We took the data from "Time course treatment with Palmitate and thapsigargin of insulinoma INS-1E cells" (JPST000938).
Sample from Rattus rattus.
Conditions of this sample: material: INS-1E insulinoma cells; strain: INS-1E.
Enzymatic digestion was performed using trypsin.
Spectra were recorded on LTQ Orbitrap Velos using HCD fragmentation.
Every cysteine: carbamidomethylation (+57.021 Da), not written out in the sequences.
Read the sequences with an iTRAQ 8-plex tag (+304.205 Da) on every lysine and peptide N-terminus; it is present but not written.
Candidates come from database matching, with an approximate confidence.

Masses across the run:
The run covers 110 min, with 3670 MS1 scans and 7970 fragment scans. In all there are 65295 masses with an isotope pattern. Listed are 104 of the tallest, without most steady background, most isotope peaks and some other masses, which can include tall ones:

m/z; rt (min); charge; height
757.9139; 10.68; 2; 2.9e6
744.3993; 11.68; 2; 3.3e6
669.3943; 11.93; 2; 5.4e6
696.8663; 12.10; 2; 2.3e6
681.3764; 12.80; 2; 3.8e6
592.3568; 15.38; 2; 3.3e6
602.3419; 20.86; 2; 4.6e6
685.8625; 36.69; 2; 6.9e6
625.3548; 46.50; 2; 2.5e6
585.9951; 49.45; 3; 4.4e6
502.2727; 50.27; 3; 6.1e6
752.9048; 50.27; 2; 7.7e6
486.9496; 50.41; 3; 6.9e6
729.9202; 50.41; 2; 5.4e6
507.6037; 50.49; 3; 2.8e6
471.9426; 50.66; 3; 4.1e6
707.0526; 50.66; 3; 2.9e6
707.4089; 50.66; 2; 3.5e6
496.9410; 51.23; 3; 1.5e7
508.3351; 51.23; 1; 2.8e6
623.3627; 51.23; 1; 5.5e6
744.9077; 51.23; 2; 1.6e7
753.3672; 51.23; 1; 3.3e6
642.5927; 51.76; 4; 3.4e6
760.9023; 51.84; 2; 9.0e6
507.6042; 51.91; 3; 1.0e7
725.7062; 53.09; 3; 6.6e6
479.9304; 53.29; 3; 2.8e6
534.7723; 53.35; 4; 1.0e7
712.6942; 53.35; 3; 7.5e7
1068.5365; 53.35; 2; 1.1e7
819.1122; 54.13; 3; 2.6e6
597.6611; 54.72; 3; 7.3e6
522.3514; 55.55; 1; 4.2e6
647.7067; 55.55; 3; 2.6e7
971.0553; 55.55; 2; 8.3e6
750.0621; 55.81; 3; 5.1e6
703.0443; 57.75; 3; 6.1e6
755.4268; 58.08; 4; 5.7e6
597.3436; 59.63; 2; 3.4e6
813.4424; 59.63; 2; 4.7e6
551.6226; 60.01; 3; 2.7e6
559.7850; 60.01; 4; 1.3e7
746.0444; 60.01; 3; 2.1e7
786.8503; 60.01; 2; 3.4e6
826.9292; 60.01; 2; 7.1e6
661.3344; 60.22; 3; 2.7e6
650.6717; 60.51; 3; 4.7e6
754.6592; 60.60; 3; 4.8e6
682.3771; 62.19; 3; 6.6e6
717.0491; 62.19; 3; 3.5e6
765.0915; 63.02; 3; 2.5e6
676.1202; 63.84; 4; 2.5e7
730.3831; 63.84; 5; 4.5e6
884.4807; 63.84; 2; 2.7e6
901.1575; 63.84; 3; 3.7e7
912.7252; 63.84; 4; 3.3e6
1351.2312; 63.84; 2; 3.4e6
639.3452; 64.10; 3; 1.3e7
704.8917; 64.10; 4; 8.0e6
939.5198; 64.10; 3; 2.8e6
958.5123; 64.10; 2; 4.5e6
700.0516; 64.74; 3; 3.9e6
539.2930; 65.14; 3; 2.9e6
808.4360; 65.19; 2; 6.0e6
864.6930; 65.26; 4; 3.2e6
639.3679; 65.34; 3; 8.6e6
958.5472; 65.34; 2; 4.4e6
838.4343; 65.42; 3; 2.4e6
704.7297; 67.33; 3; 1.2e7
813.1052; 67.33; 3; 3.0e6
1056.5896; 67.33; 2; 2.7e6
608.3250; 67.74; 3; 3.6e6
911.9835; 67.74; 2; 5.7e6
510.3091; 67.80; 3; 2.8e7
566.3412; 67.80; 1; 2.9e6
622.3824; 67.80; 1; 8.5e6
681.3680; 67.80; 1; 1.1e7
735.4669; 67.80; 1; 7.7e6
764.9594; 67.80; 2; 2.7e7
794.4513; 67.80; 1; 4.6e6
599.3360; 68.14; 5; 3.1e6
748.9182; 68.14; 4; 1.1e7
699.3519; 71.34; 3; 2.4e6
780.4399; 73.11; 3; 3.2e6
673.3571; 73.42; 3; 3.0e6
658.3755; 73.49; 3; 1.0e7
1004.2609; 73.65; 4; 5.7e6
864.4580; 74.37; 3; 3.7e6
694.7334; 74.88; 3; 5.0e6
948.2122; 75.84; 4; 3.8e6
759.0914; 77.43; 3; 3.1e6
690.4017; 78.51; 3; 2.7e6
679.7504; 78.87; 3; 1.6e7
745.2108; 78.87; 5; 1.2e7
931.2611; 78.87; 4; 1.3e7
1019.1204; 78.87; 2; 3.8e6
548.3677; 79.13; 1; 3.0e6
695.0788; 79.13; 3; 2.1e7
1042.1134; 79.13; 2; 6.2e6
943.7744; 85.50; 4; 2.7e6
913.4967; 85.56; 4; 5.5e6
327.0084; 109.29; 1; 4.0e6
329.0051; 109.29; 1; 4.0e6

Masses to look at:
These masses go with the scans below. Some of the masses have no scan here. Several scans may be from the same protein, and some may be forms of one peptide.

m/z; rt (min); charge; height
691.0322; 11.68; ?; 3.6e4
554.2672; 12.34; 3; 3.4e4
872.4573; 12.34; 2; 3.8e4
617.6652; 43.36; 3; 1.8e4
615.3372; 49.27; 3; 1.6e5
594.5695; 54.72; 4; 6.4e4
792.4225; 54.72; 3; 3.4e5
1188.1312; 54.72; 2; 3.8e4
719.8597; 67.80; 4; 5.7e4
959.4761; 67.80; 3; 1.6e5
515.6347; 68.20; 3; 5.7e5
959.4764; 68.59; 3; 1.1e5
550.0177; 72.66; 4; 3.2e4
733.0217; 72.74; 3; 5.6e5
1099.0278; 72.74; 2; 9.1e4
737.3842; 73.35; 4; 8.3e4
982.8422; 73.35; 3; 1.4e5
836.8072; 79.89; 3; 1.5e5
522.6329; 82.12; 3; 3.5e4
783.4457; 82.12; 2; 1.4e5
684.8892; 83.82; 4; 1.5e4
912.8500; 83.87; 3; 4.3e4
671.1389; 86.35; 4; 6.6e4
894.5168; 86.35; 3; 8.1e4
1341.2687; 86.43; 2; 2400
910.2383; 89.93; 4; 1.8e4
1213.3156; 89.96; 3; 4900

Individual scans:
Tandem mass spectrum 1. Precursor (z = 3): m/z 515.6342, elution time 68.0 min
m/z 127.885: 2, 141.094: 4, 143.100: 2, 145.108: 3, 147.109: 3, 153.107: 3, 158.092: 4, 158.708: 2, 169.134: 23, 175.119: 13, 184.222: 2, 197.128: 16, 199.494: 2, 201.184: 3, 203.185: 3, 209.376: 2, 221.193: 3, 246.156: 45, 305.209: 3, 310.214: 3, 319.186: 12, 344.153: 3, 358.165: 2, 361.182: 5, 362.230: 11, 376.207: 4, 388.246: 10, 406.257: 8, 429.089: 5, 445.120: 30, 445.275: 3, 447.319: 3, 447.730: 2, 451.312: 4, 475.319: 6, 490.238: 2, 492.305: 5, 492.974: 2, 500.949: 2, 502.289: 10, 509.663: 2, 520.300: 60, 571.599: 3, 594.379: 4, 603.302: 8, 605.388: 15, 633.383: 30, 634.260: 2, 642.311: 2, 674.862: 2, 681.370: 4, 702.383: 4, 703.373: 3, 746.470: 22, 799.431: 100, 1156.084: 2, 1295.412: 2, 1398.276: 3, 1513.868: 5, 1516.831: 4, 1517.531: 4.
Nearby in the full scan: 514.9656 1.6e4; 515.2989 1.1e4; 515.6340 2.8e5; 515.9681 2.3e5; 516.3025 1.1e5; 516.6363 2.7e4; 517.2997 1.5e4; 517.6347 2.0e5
Best match: TNIIPVIEDAR
P(correct): 50%
Close rivals: TNIIPVLEDAR, probability 50%
Ions assigned (first sequence):
175.119 → y1+
246.156 → y2+
361.182 → y3+
490.238 → y4+
603.302 → y5+
702.383 → y6+
799.431 → y7+
406.257 → b1+
520.300 → b2+
633.383 → b3+
746.470 → b4+
158.092 → y1-NH3+
344.153 → y3-NH3+
502.289 → b2-H2O+
492.305 → a2+
605.388 → a3+
169.134 → internal PV-CO
197.128 → internal PV
310.214 → internal IPV
358.165 → internal IED
305.209 → whole tag

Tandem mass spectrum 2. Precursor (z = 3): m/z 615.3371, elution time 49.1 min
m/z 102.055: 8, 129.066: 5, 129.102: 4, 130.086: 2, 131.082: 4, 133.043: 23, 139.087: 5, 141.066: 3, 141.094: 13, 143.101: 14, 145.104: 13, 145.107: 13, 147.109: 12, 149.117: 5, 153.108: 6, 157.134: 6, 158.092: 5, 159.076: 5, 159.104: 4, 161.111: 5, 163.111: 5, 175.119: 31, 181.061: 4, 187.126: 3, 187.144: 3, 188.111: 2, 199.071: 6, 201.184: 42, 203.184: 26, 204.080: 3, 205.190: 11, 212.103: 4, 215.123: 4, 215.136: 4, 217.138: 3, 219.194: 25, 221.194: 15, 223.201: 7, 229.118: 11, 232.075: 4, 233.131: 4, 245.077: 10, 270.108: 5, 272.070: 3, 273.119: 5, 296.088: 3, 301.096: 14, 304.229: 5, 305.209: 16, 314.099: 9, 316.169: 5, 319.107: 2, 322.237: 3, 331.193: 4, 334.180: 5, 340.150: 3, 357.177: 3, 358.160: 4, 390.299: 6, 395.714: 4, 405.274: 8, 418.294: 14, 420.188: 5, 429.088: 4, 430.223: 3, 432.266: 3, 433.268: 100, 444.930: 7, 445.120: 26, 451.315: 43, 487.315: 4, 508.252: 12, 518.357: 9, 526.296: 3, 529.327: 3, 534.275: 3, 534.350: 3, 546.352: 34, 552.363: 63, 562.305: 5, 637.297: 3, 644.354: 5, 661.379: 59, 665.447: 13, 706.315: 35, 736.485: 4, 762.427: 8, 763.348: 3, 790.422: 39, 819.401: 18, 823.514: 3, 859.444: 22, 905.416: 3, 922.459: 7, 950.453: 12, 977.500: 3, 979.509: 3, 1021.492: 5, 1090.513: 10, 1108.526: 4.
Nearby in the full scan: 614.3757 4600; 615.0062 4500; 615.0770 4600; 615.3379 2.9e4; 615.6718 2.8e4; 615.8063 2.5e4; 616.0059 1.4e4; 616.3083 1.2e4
Best match: QLDECASAITK
P(correct): 99%
Ions assigned:
451.315 → y1+
552.363 → y2+
665.447 → y3+
736.485 → y4+
823.514 → y5+
433.268 → b1+
546.352 → b2+
661.379 → b3+
790.422 → b4+
950.453 → b5+
1021.492 → b6+
1108.526 → b7+
534.350 → y2-H2O+
529.327 → b2-NH3+
644.354 → b3-NH3+
1090.513 → b7-H2O+
405.274 → a1+
518.357 → a2+
762.427 → a4+
922.459 → a5+
301.096 → internal CAS-H2O
319.107 → internal CAS
340.150 → internal LDE-H2O
358.160 → internal LDE
102.055 → immonium E
133.043 → immonium C(cam)
305.209 → whole tag

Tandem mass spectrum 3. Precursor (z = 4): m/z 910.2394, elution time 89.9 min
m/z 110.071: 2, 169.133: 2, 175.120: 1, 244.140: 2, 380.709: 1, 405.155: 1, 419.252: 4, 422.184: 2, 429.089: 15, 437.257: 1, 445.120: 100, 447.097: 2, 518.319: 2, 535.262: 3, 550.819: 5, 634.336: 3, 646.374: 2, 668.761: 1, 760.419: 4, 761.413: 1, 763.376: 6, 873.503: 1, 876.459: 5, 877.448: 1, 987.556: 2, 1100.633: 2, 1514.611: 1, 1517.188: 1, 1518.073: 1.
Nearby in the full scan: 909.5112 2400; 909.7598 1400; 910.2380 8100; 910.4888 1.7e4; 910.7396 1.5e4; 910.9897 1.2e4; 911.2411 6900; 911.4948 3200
Best match: NVQNINLFVVDEVHLIGGENGPVLEVICSR
P(correct): 90%
Ions assigned:
175.120 → y1+
422.184 → y3+
535.262 → y4+
634.336 → y5+
763.376 → y6+
876.459 → y7+
419.252 → b1+
518.319 → b2+
646.374 → b3+
760.419 → b4+
873.503 → b5+
987.556 → b6+
1100.633 → b7+
244.140 → y2-H2O+
405.155 → y3-NH3+
110.071 → immonium H
761.413 → b4+ isotope
877.448 → y7+ isotope

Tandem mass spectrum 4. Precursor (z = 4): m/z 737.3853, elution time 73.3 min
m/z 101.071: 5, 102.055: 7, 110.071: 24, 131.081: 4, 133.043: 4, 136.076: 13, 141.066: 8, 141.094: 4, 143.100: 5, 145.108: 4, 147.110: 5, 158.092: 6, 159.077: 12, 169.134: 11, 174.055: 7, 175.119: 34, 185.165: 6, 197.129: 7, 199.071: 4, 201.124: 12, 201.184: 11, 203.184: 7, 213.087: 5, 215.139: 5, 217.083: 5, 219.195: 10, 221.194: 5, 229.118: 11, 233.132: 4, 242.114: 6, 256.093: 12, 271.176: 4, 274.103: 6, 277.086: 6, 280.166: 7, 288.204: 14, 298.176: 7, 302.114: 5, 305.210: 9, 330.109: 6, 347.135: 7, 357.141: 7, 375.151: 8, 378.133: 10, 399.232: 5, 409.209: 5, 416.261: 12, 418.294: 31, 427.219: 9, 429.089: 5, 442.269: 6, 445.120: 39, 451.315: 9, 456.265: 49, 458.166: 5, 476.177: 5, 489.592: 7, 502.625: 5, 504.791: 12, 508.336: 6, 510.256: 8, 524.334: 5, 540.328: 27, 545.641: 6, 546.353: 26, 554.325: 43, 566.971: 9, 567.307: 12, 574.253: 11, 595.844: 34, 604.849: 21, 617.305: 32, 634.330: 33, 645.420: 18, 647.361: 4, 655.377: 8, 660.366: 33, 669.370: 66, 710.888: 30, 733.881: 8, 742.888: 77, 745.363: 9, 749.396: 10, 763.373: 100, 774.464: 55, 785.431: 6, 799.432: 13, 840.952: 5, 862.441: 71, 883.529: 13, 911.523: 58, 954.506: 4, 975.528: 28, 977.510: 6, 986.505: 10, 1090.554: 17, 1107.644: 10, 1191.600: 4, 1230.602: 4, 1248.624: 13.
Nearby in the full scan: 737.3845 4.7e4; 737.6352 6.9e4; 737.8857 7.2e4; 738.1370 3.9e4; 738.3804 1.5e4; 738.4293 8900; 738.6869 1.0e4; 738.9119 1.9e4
Best match: LQVEHPVTEM(+15.99)ITGTDLVEW(+31.99)QLR
P(correct): 90%
Ions assigned:
175.119 → y1+
288.204 → y2+
416.261 → y3+
634.330 → y4+
763.373 → y5+
862.441 → y6+
975.528 → y7+
1090.554 → y8+
1191.600 → y9+
1248.624 → y10+
418.294 → b1+
546.353 → b2+
645.420 → b3+
774.464 → b4+
911.523 → b5+
456.265 → b5++
504.791 → b6++
1107.644 → b7+
554.325 → b7++
604.849 → b8++
669.370 → b9++
742.888 → b10++
799.432 → b11++
986.505 → b15++
158.092 → y1-NH3+
271.176 → y2-NH3+
399.232 → y3-NH3+
617.305 → y4-NH3+
745.363 → y5-H2O+
1230.602 → y10-H2O+
595.844 → b8-H2O++
660.366 → b9-H2O++
733.881 → b10-H2O++
840.952 → b12-H2O++
883.529 → a5+
131.081 → internal TG-CO
141.066 → internal TG-H2O
159.077 → internal TG
169.134 → internal PV-CO
197.129 → internal PV
199.071 → internal TD-H2O
201.124 → internal VT
215.139 → internal IT
217.083 → internal TD
229.118 → internal VE
256.093 → internal GTD-H2O
274.103 → internal GTD
277.086 → internal EM(+15.99)
280.166 → internal PVT-H2O
298.176 → internal PVT
347.135 → internal W(+31.99)Q
375.151 → internal TGTD
378.133 → internal TEM(+15.99)
427.219 → internal PVTE
458.166 → internal EW(+31.99)Q-H2O
476.177 → internal EW(+31.99)Q
574.253 → internal PVTEM(+15.99)
101.071 → immonium Q
102.055 → immonium E
110.071 → immonium H
305.210 → whole tag

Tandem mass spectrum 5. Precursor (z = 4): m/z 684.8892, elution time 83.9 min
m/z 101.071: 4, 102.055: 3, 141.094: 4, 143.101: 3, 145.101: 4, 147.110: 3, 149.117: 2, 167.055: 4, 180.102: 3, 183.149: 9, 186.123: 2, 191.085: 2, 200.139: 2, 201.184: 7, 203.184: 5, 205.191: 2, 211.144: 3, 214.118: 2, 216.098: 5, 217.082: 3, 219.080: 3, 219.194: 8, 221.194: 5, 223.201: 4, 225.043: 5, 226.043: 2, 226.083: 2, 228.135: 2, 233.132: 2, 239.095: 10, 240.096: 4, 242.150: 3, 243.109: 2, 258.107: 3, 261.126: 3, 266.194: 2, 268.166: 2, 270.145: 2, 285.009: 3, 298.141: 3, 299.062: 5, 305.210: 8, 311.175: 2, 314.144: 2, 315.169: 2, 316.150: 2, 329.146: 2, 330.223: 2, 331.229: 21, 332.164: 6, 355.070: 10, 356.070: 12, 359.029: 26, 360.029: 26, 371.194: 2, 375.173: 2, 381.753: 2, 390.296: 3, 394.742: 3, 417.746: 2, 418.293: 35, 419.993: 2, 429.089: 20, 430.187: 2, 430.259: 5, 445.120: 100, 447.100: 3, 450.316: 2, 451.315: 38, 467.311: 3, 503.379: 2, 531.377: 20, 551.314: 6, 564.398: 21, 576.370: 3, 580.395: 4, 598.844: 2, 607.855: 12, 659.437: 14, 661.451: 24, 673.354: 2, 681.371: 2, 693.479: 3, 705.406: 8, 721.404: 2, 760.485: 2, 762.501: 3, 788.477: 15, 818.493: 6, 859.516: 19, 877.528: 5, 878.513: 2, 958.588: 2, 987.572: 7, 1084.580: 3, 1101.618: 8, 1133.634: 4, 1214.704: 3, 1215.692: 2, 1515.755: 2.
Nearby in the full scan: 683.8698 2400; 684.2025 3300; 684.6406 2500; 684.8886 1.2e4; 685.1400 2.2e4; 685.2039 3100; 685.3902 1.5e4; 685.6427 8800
Best match: ILQEAQNLM(+15.99)ALTNVDTPLK
P(correct): 99%
Ions assigned:
451.315 → y1+
564.398 → y2+
661.451 → y3+
331.229 → y3++
762.501 → y4+
381.753 → y4++
877.528 → y5+
418.293 → b1+
531.377 → b2+
659.437 → b3+
788.477 → b4+
859.516 → b5+
987.572 → b6+
1101.618 → b7+
1214.704 → b8+
430.259 → y5-H2O++
958.588 → y6-H2O+
1084.580 → b7-NH3+
390.296 → a1+
503.379 → a2+
760.485 → a4+
298.141 → internal VDT-H2O
314.144 → internal AQN
315.169 → internal TNV
316.150 → internal VDT
329.146 → internal QEA
332.164 → internal LM(+15.99)A
371.194 → internal LQE
375.173 → internal NLM(+15.99)
430.187 → internal TNVD
101.071 → immonium Q
102.055 → immonium E
305.210 → whole tag
1215.692 → b8+ isotope

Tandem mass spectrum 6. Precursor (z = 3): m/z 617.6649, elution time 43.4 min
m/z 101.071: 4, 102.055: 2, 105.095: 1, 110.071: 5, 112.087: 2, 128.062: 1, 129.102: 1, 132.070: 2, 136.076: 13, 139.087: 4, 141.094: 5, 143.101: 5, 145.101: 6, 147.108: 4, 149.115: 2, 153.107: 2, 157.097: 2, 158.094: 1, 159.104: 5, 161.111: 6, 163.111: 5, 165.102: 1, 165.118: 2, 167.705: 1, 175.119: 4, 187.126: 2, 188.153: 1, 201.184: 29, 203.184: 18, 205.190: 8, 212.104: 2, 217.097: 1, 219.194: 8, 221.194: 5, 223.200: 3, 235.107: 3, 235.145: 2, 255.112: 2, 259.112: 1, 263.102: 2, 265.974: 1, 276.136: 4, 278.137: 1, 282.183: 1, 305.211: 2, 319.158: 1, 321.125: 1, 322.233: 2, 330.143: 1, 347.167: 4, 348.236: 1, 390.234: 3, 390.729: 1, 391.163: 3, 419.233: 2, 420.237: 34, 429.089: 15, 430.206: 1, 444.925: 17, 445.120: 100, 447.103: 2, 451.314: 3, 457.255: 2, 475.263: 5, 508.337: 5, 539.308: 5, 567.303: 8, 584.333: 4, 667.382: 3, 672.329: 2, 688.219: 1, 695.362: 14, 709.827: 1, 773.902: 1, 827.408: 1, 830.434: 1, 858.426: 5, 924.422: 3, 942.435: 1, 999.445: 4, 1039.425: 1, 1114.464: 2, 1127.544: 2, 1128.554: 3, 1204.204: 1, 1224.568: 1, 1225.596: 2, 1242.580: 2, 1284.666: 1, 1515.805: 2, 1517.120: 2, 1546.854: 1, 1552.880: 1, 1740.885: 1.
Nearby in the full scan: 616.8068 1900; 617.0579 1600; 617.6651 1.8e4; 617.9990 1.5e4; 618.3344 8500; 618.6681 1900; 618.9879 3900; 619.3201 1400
Best match: DFQYVDRDGK
P(correct): 99%
Ions assigned:
451.314 → y1+
508.337 → y2+
390.234 → y4++
1284.666 → y8+
420.237 → b1+
567.303 → b2+
695.362 → b3+
858.426 → b4+
672.329 → b8++
539.308 → a2+
830.434 → a4+
101.071 → immonium Q
112.087 → immonium R-NH3
136.076 → immonium Y
305.211 → whole tag
390.729 → y4++ isotope

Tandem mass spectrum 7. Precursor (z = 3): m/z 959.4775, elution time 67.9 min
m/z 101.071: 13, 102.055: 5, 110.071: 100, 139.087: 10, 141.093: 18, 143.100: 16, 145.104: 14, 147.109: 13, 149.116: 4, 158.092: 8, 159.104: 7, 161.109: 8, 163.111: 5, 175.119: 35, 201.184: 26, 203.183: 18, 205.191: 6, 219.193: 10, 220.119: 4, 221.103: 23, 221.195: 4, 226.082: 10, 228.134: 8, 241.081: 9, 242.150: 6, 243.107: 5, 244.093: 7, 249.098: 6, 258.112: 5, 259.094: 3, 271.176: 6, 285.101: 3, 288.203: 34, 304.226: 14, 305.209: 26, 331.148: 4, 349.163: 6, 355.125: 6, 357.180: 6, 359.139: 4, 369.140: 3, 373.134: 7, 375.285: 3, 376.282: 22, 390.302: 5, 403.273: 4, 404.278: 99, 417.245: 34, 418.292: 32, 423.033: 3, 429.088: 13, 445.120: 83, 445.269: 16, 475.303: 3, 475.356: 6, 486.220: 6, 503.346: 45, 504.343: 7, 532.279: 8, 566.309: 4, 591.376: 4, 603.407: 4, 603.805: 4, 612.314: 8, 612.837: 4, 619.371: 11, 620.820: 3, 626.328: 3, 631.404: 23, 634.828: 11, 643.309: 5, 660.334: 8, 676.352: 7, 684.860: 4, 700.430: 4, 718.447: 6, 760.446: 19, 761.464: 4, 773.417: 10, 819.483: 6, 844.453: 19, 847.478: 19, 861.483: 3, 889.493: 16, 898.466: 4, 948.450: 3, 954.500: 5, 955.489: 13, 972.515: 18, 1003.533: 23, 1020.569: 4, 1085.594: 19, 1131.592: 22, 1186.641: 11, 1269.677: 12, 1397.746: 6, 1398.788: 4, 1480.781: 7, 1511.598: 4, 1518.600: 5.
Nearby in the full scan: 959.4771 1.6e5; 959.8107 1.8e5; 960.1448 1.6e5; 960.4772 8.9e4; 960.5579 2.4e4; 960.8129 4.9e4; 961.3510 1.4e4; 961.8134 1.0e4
Best match: VVQEENQHM(+15.99)QM(+15.99)TIQALQDELR
P(correct): 99%
Ions assigned:
175.119 → y1+
288.203 → y2+
417.245 → y3+
532.279 → y4+
660.334 → y5+
773.417 → y6+
844.453 → y7+
972.515 → y8+
1085.594 → y9+
1186.641 → y10+
404.278 → b1+
503.346 → b2+
631.404 → b3+
760.446 → b4+
889.493 → b5+
1003.533 → b6+
1131.592 → b7+
634.828 → b8++
158.092 → y1-NH3+
271.176 → y2-NH3+
643.309 → y5-NH3+
954.500 → y8-H2O+
955.489 → y8-NH3+
1269.677 → y11-CH4SO+
1397.746 → y12-CH4SO+
376.282 → a1+
475.356 → a2+
603.407 → a3+
226.082 → internal EN-H2O
228.134 → internal VQ
241.081 → internal EE-H2O
242.150 → internal IQ
243.107 → internal NQ
244.093 → internal EN
258.112 → internal QE
259.094 → internal EE
285.101 → internal HM(+15.99)
355.125 → internal EEN-H2O
357.180 → internal VQE
373.134 → internal EEN
486.220 → internal VQEE
101.071 → immonium Q
102.055 → immonium E
110.071 → immonium H
305.209 → whole tag
504.343 → b2+ isotope

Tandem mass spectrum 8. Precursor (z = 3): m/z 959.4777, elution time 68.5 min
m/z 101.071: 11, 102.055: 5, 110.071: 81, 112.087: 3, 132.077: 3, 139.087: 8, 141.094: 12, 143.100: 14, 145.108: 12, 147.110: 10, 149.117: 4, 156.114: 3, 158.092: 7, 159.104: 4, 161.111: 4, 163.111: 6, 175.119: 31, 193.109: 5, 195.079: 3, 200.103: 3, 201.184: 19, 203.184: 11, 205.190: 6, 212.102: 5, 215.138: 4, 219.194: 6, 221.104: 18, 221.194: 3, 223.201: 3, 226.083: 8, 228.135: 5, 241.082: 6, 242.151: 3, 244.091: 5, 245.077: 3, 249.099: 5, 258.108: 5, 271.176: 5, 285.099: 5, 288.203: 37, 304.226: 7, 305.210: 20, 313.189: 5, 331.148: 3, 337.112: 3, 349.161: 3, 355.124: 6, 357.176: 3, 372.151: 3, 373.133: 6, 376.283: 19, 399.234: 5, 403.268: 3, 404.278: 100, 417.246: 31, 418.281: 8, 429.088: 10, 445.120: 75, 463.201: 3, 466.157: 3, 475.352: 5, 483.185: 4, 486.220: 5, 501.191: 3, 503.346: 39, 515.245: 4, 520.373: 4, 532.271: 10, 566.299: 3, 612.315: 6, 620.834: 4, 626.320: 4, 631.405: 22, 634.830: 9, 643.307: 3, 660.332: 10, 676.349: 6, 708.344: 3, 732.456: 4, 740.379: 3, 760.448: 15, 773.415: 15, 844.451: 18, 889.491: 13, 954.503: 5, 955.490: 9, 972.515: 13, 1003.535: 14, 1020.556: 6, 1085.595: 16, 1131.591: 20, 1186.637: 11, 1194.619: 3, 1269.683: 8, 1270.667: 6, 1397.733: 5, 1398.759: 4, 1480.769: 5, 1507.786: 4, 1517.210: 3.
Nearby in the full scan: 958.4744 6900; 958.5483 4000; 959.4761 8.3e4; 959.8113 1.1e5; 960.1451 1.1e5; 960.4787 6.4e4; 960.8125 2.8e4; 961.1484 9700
The same precursor as scan 7. Recurring here: scan 7's y3+, y4+, y5+, y6+, y7+, y8+, y9+ and y10+.
Best match: VVQEENQHM(+15.99)QM(+15.99)TIQALQDELR
P(correct): 99%
Ions assigned:
175.119 → y1+
288.203 → y2+
417.246 → y3+
532.271 → y4+
660.332 → y5+
773.415 → y6+
844.451 → y7+
972.515 → y8+
1085.595 → y9+
1186.637 → y10+
404.278 → b1+
503.346 → b2+
631.405 → b3+
760.448 → b4+
889.491 → b5+
1003.535 → b6+
1131.591 → b7+
634.830 → b8++
708.344 → b9++
158.092 → y1-NH3+
271.176 → y2-NH3+
399.234 → y3-H2O+
515.245 → y4-NH3+
643.307 → y5-NH3+
954.503 → y8-H2O+
955.490 → y8-NH3+
1269.683 → y11-CH4SO+
1397.733 → y12-CH4SO+
626.320 → b8-NH3++
376.283 → a1+
475.352 → a2+
732.456 → a4+
200.103 → internal QA
215.138 → internal TI
226.083 → internal EN-H2O
228.135 → internal VQ
242.151 → internal IQ
244.091 → internal EN
245.077 → internal DE
258.108 → internal QE
285.099 → internal HM(+15.99)
313.189 → internal IQA
355.124 → internal EEN-H2O
357.176 → internal VQE
372.151 → internal ENQ
373.133 → internal EEN
486.220 → internal VQEE
501.191 → internal QEEN
101.071 → immonium Q
102.055 → immonium E
110.071 → immonium H
112.087 → immonium R-NH3
305.210 → whole tag
1270.667 → y11-CH4SO+ isotope
1398.759 → y12-CH4SO+ isotope

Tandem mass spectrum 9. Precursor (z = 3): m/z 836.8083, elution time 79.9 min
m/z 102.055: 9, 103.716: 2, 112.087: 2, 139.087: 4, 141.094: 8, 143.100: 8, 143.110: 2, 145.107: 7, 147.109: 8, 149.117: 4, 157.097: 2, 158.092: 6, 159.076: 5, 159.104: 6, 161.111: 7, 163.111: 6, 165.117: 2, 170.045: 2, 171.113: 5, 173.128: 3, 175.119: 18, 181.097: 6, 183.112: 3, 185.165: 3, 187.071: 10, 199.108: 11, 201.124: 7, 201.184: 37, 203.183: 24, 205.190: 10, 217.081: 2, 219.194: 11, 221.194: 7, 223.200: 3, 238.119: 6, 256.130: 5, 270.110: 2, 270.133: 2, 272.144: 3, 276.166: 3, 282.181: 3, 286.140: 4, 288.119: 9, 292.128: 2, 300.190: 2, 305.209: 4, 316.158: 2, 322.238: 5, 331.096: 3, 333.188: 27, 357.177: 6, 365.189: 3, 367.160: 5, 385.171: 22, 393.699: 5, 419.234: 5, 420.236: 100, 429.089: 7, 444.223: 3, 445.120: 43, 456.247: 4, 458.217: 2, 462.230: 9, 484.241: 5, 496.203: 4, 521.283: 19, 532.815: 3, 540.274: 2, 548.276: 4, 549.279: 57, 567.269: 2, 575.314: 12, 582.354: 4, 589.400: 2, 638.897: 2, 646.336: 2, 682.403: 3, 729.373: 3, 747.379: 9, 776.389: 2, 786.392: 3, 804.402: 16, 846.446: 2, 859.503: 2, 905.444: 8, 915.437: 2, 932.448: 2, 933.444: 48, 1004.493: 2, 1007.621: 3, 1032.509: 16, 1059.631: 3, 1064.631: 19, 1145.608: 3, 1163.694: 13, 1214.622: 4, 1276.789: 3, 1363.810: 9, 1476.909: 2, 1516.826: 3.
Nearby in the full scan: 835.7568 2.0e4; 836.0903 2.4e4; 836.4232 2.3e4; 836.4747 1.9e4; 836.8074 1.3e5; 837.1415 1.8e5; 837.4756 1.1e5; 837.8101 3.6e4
Best match: DEPTGEVLSLVGKLEGTR
P(correct): 99%
Ions assigned:
175.119 → y1+
276.166 → y2+
333.188 → y3+
462.230 → y4+
575.314 → y5+
1007.621 → y6+
1064.631 → y7+
532.815 → y7++
1163.694 → y8+
582.354 → y8++
1276.789 → y9+
638.897 → y9++
1363.810 → y10+
682.403 → y10++
1476.909 → y11+
420.236 → b1+
549.279 → b2+
646.336 → b3+
747.379 → b4+
804.402 → b5+
933.444 → b6+
1032.509 → b7+
1145.608 → b8+
158.092 → y1-NH3+
316.158 → y3-NH3+
444.223 → y4-H2O+
729.373 → b4-H2O+
786.392 → b5-H2O+
915.437 → b6-H2O+
1214.622 → b9-H2O+
521.283 → a2+
905.444 → a6+
157.097 → internal VG
159.076 → internal TG
171.113 → internal PT-CO
173.128 → internal LS-CO
181.097 → internal PT-H2O
183.112 → internal LS-H2O
187.071 → internal GE
199.108 → internal PT
201.124 → internal LS
238.119 → internal PTG-H2O
256.130 → internal PTG
270.110 → internal TGE-H2O
282.181 → internal VLS-H2O
286.140 → internal GEV
288.119 → internal TGE
300.190 → internal VLS
385.171 → internal EPTG
484.241 → internal PTGEV
589.400 → internal VGK
102.055 → immonium E
112.087 → immonium R-NH3
305.209 → whole tag

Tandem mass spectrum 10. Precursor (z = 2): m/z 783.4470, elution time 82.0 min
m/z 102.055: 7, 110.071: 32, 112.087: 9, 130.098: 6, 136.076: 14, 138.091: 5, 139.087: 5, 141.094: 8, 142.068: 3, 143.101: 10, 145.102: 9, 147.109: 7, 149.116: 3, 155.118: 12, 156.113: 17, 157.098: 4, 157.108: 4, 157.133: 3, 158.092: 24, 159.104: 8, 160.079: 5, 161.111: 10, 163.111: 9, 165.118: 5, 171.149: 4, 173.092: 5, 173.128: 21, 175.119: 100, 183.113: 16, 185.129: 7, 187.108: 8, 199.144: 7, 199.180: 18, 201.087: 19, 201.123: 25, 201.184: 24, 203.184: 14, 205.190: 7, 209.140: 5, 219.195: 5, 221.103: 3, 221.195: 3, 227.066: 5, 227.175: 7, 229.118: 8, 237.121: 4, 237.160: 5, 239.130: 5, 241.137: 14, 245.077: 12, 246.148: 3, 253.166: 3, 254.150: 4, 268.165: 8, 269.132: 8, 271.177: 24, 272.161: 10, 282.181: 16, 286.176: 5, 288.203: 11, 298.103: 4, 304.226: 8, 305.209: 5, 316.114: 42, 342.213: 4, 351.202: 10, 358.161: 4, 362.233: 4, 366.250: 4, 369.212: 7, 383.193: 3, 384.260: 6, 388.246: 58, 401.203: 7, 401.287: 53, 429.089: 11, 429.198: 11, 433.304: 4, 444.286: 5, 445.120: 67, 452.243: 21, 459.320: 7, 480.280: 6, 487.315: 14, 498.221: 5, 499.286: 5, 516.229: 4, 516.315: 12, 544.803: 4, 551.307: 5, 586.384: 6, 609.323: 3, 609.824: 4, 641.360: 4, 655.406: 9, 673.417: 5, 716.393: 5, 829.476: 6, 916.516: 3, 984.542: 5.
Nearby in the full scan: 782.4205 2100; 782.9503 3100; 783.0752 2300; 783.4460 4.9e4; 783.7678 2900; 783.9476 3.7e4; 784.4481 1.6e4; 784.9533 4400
Best match: M(+15.99)VVSIAEDLLR
P(correct): 99%
Ions assigned:
175.119 → y1+
288.203 → y2+
401.287 → y3+
516.315 → y4+
716.393 → y6+
829.476 → y7+
916.516 → y8+
452.243 → b1+
157.108 → y1-H2O+
158.092 → y1-NH3+
271.177 → y2-NH3+
384.260 → y3-NH3+
499.286 → y4-NH3+
487.315 → b2-CH4SO+
586.384 → b3-CH4SO+
673.417 → b4-CH4SO+
254.150 → internal SIA-H2O
268.165 → internal VVS-H2O
272.161 → internal SIA
286.176 → internal VVS
298.103 → internal AED-H2O
316.114 → internal AED
358.161 → internal EDL
401.203 → internal SIAE
429.198 → internal IAED
102.055 → immonium E
112.087 → immonium R-NH3
305.209 → whole tag

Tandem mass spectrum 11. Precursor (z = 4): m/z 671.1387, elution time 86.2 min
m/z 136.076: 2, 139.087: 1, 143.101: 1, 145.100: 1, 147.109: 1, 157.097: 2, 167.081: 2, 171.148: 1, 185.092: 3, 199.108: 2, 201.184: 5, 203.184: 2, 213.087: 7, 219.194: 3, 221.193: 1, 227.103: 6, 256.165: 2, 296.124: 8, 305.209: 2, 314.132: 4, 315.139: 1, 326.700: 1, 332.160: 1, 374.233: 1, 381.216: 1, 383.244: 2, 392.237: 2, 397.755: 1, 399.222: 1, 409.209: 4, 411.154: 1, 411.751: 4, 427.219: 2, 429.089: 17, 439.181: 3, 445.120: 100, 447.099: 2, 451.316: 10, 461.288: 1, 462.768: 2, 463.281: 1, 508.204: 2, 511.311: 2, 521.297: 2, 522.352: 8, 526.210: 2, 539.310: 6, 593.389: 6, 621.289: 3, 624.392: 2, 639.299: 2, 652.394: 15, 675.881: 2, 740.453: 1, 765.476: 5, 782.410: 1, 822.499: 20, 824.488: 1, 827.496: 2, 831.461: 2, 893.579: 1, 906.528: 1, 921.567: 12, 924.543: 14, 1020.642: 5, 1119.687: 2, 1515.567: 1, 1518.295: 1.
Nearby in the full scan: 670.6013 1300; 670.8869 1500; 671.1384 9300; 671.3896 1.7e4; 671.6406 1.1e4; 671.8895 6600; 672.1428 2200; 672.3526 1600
Best match: SFLIGVVVPDPESLPSFAAK
P(correct): 99%
Ions assigned:
451.316 → y1+
522.352 → y2+
593.389 → y3+
740.453 → y4+
827.496 → y5+
924.543 → y6+
462.768 → y6++
675.881 → y10++
831.461 → y13++
392.237 → b1+
539.310 → b2+
652.394 → b3+
765.476 → b4+
822.499 → b5+
921.567 → b6+
1020.642 → b7+
906.528 → y6-H2O+
521.297 → b2-H2O+
511.311 → a2+
624.392 → a3+
893.579 → a6+
256.165 → internal GVV
296.124 → internal PES-H2O
314.132 → internal PES
332.160 → internal PSF
409.209 → internal VPDP
427.219 → internal PESL
439.181 → internal PDPE
526.210 → internal PDPES
639.299 → internal PDPESL
305.209 → whole tag
315.139 → internal PES isotope

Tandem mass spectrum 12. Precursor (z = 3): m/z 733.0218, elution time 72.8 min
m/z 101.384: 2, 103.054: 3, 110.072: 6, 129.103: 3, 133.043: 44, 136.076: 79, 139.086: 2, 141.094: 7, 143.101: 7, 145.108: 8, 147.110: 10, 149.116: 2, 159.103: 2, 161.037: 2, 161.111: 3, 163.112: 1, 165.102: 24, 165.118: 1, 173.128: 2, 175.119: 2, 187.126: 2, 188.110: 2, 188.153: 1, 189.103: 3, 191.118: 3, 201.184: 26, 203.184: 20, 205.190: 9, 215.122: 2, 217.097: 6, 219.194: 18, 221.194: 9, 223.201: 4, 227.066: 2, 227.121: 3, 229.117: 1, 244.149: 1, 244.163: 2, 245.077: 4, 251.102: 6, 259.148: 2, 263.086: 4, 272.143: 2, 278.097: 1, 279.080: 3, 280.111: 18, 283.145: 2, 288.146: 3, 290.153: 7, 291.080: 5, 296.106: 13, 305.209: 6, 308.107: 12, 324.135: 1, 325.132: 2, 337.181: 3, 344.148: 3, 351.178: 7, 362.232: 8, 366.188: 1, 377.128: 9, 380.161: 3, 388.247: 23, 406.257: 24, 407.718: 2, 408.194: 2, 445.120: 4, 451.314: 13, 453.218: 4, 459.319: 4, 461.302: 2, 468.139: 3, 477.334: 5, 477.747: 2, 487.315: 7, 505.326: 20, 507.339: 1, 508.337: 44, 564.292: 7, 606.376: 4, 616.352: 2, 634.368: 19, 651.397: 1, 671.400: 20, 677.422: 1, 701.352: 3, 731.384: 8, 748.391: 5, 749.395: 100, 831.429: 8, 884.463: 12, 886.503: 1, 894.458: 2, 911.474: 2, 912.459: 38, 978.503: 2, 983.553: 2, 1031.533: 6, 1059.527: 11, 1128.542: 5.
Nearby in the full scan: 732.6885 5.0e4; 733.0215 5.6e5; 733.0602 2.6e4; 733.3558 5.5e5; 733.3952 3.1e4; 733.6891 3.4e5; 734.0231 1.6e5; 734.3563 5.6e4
Best match: TVEDYFCFCYGK
P(correct): 99%
Ions assigned:
451.314 → y1+
508.337 → y2+
671.400 → y3+
831.429 → y4+
978.503 → y5+
406.257 → b1+
505.326 → b2+
634.368 → b3+
749.395 → b4+
912.459 → b5+
1059.527 → b6+
487.315 → b2-H2O+
616.352 → b3-H2O+
731.384 → b4-H2O+
477.334 → a2+
606.376 → a3+
884.463 → a5+
1031.533 → a6+
227.066 → internal ED-H2O
229.117 → internal VE
245.077 → internal ED
280.111 → internal FC-CO
308.107 → internal FC
344.148 → internal VED
468.139 → internal CFC
133.043 → immonium C(cam)
136.076 → immonium Y
305.209 → whole tag
Likely co-fragmented peptide: GSDHLASLEPGELAELVR/3 at m/z 733.06, with y1+ 175.119, b3+ 564.292, b4+ 701.352, y8+ 886.503, y9+ 983.553

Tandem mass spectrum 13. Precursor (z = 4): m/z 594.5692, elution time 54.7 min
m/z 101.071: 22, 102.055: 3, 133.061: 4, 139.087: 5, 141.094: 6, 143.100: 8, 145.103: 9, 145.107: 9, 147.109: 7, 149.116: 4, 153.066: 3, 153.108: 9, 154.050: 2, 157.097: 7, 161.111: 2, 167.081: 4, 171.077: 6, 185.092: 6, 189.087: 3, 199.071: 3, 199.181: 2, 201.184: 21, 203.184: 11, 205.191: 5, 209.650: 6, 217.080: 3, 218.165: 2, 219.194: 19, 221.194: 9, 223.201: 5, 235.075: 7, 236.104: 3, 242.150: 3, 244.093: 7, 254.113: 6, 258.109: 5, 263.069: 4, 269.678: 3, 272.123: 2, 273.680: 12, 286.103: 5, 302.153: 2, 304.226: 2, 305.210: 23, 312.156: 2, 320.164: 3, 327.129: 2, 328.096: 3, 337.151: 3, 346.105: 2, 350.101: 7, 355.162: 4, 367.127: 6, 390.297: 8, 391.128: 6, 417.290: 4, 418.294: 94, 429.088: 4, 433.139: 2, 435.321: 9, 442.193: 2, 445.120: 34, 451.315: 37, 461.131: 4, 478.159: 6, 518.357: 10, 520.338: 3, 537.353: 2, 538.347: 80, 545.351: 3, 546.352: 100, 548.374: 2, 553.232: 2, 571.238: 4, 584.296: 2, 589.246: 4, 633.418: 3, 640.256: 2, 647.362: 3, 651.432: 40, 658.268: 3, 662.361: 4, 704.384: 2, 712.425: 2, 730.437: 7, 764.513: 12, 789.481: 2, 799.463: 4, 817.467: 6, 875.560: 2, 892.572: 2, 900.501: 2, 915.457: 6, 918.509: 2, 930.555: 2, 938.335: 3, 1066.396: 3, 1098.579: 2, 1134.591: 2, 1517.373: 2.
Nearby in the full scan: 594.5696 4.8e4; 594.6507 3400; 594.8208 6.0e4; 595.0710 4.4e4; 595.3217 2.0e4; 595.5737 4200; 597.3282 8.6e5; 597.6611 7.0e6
Best match: LQPSSTSESM(+15.99)DQLLSK
P(correct): 99%
Ions assigned:
451.315 → y1+
538.347 → y2+
269.678 → y2++
651.432 → y3+
764.513 → y4+
892.572 → y5+
915.457 → y14++
418.294 → b1+
546.352 → b2+
730.437 → b4+
817.467 → b5+
918.509 → b6+
1134.591 → b8+
520.338 → y2-H2O+
633.418 → y3-H2O+
712.425 → b4-H2O+
799.463 → b5-H2O+
900.501 → b6-H2O+
390.297 → a1+
518.357 → a2+
789.481 → a5+
157.097 → internal PS-CO
167.081 → internal PS-H2O
171.077 → internal ST-H2O
185.092 → internal PS
189.087 → internal ST
199.071 → internal SE-H2O
217.080 → internal SE
235.075 → internal SM(+15.99)
242.150 → internal QL
244.093 → internal DQ
254.113 → internal PSS-H2O
263.069 → internal M(+15.99)D
272.123 → internal PSS
350.101 → internal SM(+15.99)D
391.128 → internal M(+15.99)DQ
478.159 → internal SM(+15.99)DQ
589.246 → internal PSSTSE
101.071 → immonium Q
102.055 → immonium E
305.210 → whole tag

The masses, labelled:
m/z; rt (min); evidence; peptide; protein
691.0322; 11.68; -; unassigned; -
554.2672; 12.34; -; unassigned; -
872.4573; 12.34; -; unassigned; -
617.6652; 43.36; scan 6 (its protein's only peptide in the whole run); DFQYVDRDGK; Epn1 (rests on one peptide)
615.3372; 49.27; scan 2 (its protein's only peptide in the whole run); QLDECASAITK; Smc4 (rests on one peptide)
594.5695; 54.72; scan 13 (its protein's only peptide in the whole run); LQPSSTSESM(+15.99)DQLLSK; Atxn2 (rests on one peptide)
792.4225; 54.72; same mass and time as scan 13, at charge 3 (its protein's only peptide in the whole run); LQPSSTSESM(+15.99)DQLLSK; Atxn2 (rests on one peptide)
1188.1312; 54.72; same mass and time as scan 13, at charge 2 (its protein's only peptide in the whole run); LQPSSTSESM(+15.99)DQLLSK; Atxn2 (rests on one peptide)
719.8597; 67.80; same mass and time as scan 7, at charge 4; VVQEENQHM(+15.99)QM(+15.99)TIQALQDELR; Erc1
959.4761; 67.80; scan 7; VVQEENQHM(+15.99)QM(+15.99)TIQALQDELR; Erc1
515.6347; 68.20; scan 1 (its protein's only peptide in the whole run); TNIIPVIEDAR (I or L uncertain); Fbl (rests on one peptide)
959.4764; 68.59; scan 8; VVQEENQHM(+15.99)QM(+15.99)TIQALQDELR; Erc1
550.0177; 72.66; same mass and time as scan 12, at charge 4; TVEDYFCFCYGK; Gtf2i
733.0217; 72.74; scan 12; TVEDYFCFCYGK; Gtf2i
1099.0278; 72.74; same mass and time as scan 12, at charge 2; TVEDYFCFCYGK; Gtf2i
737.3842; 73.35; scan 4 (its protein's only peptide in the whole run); LQVEHPVTEM(+15.99)ITGTDLVEW(+31.99)QLR; Mccc1 (rests on one peptide)
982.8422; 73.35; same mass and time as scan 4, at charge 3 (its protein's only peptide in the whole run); LQVEHPVTEM(+15.99)ITGTDLVEW(+31.99)QLR; Mccc1 (rests on one peptide)
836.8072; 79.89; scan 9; DEPTGEVLSLVGKLEGTR; Snrnp200
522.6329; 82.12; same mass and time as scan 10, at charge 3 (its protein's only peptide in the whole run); M(+15.99)VVSIAEDLLR; Heatr5b (rests on one peptide)
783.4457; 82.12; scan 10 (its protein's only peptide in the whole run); M(+15.99)VVSIAEDLLR; Heatr5b (rests on one peptide)
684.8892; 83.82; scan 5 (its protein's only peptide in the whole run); ILQEAQNLM(+15.99)ALTNVDTPLK; Cdc5l (rests on one peptide)
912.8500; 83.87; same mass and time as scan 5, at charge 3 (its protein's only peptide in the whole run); ILQEAQNLM(+15.99)ALTNVDTPLK; Cdc5l (rests on one peptide)
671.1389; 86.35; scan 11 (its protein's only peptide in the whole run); SFLIGVVVPDPESLPSFAAK; Acsl5 (rests on one peptide)
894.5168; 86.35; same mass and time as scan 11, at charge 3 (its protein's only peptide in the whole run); SFLIGVVVPDPESLPSFAAK; Acsl5 (rests on one peptide)
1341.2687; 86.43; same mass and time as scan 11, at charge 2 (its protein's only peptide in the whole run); SFLIGVVVPDPESLPSFAAK; Acsl5 (rests on one peptide)
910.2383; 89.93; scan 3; NVQNINLFVVDEVHLIGGENGPVLEVICSR; Snrnp200
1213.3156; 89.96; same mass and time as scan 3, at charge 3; NVQNINLFVVDEVHLIGGENGPVLEVICSR; Snrnp200

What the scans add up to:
- Scans 3 and 9: 2 peptides of U5 small nuclear ribonucleoprotein 200 kDa helicase (Snrnp200, F1LNJ2, Rattus norvegicus). These scans cover residues 34-51 and 1447-1476 of its 2139 residues.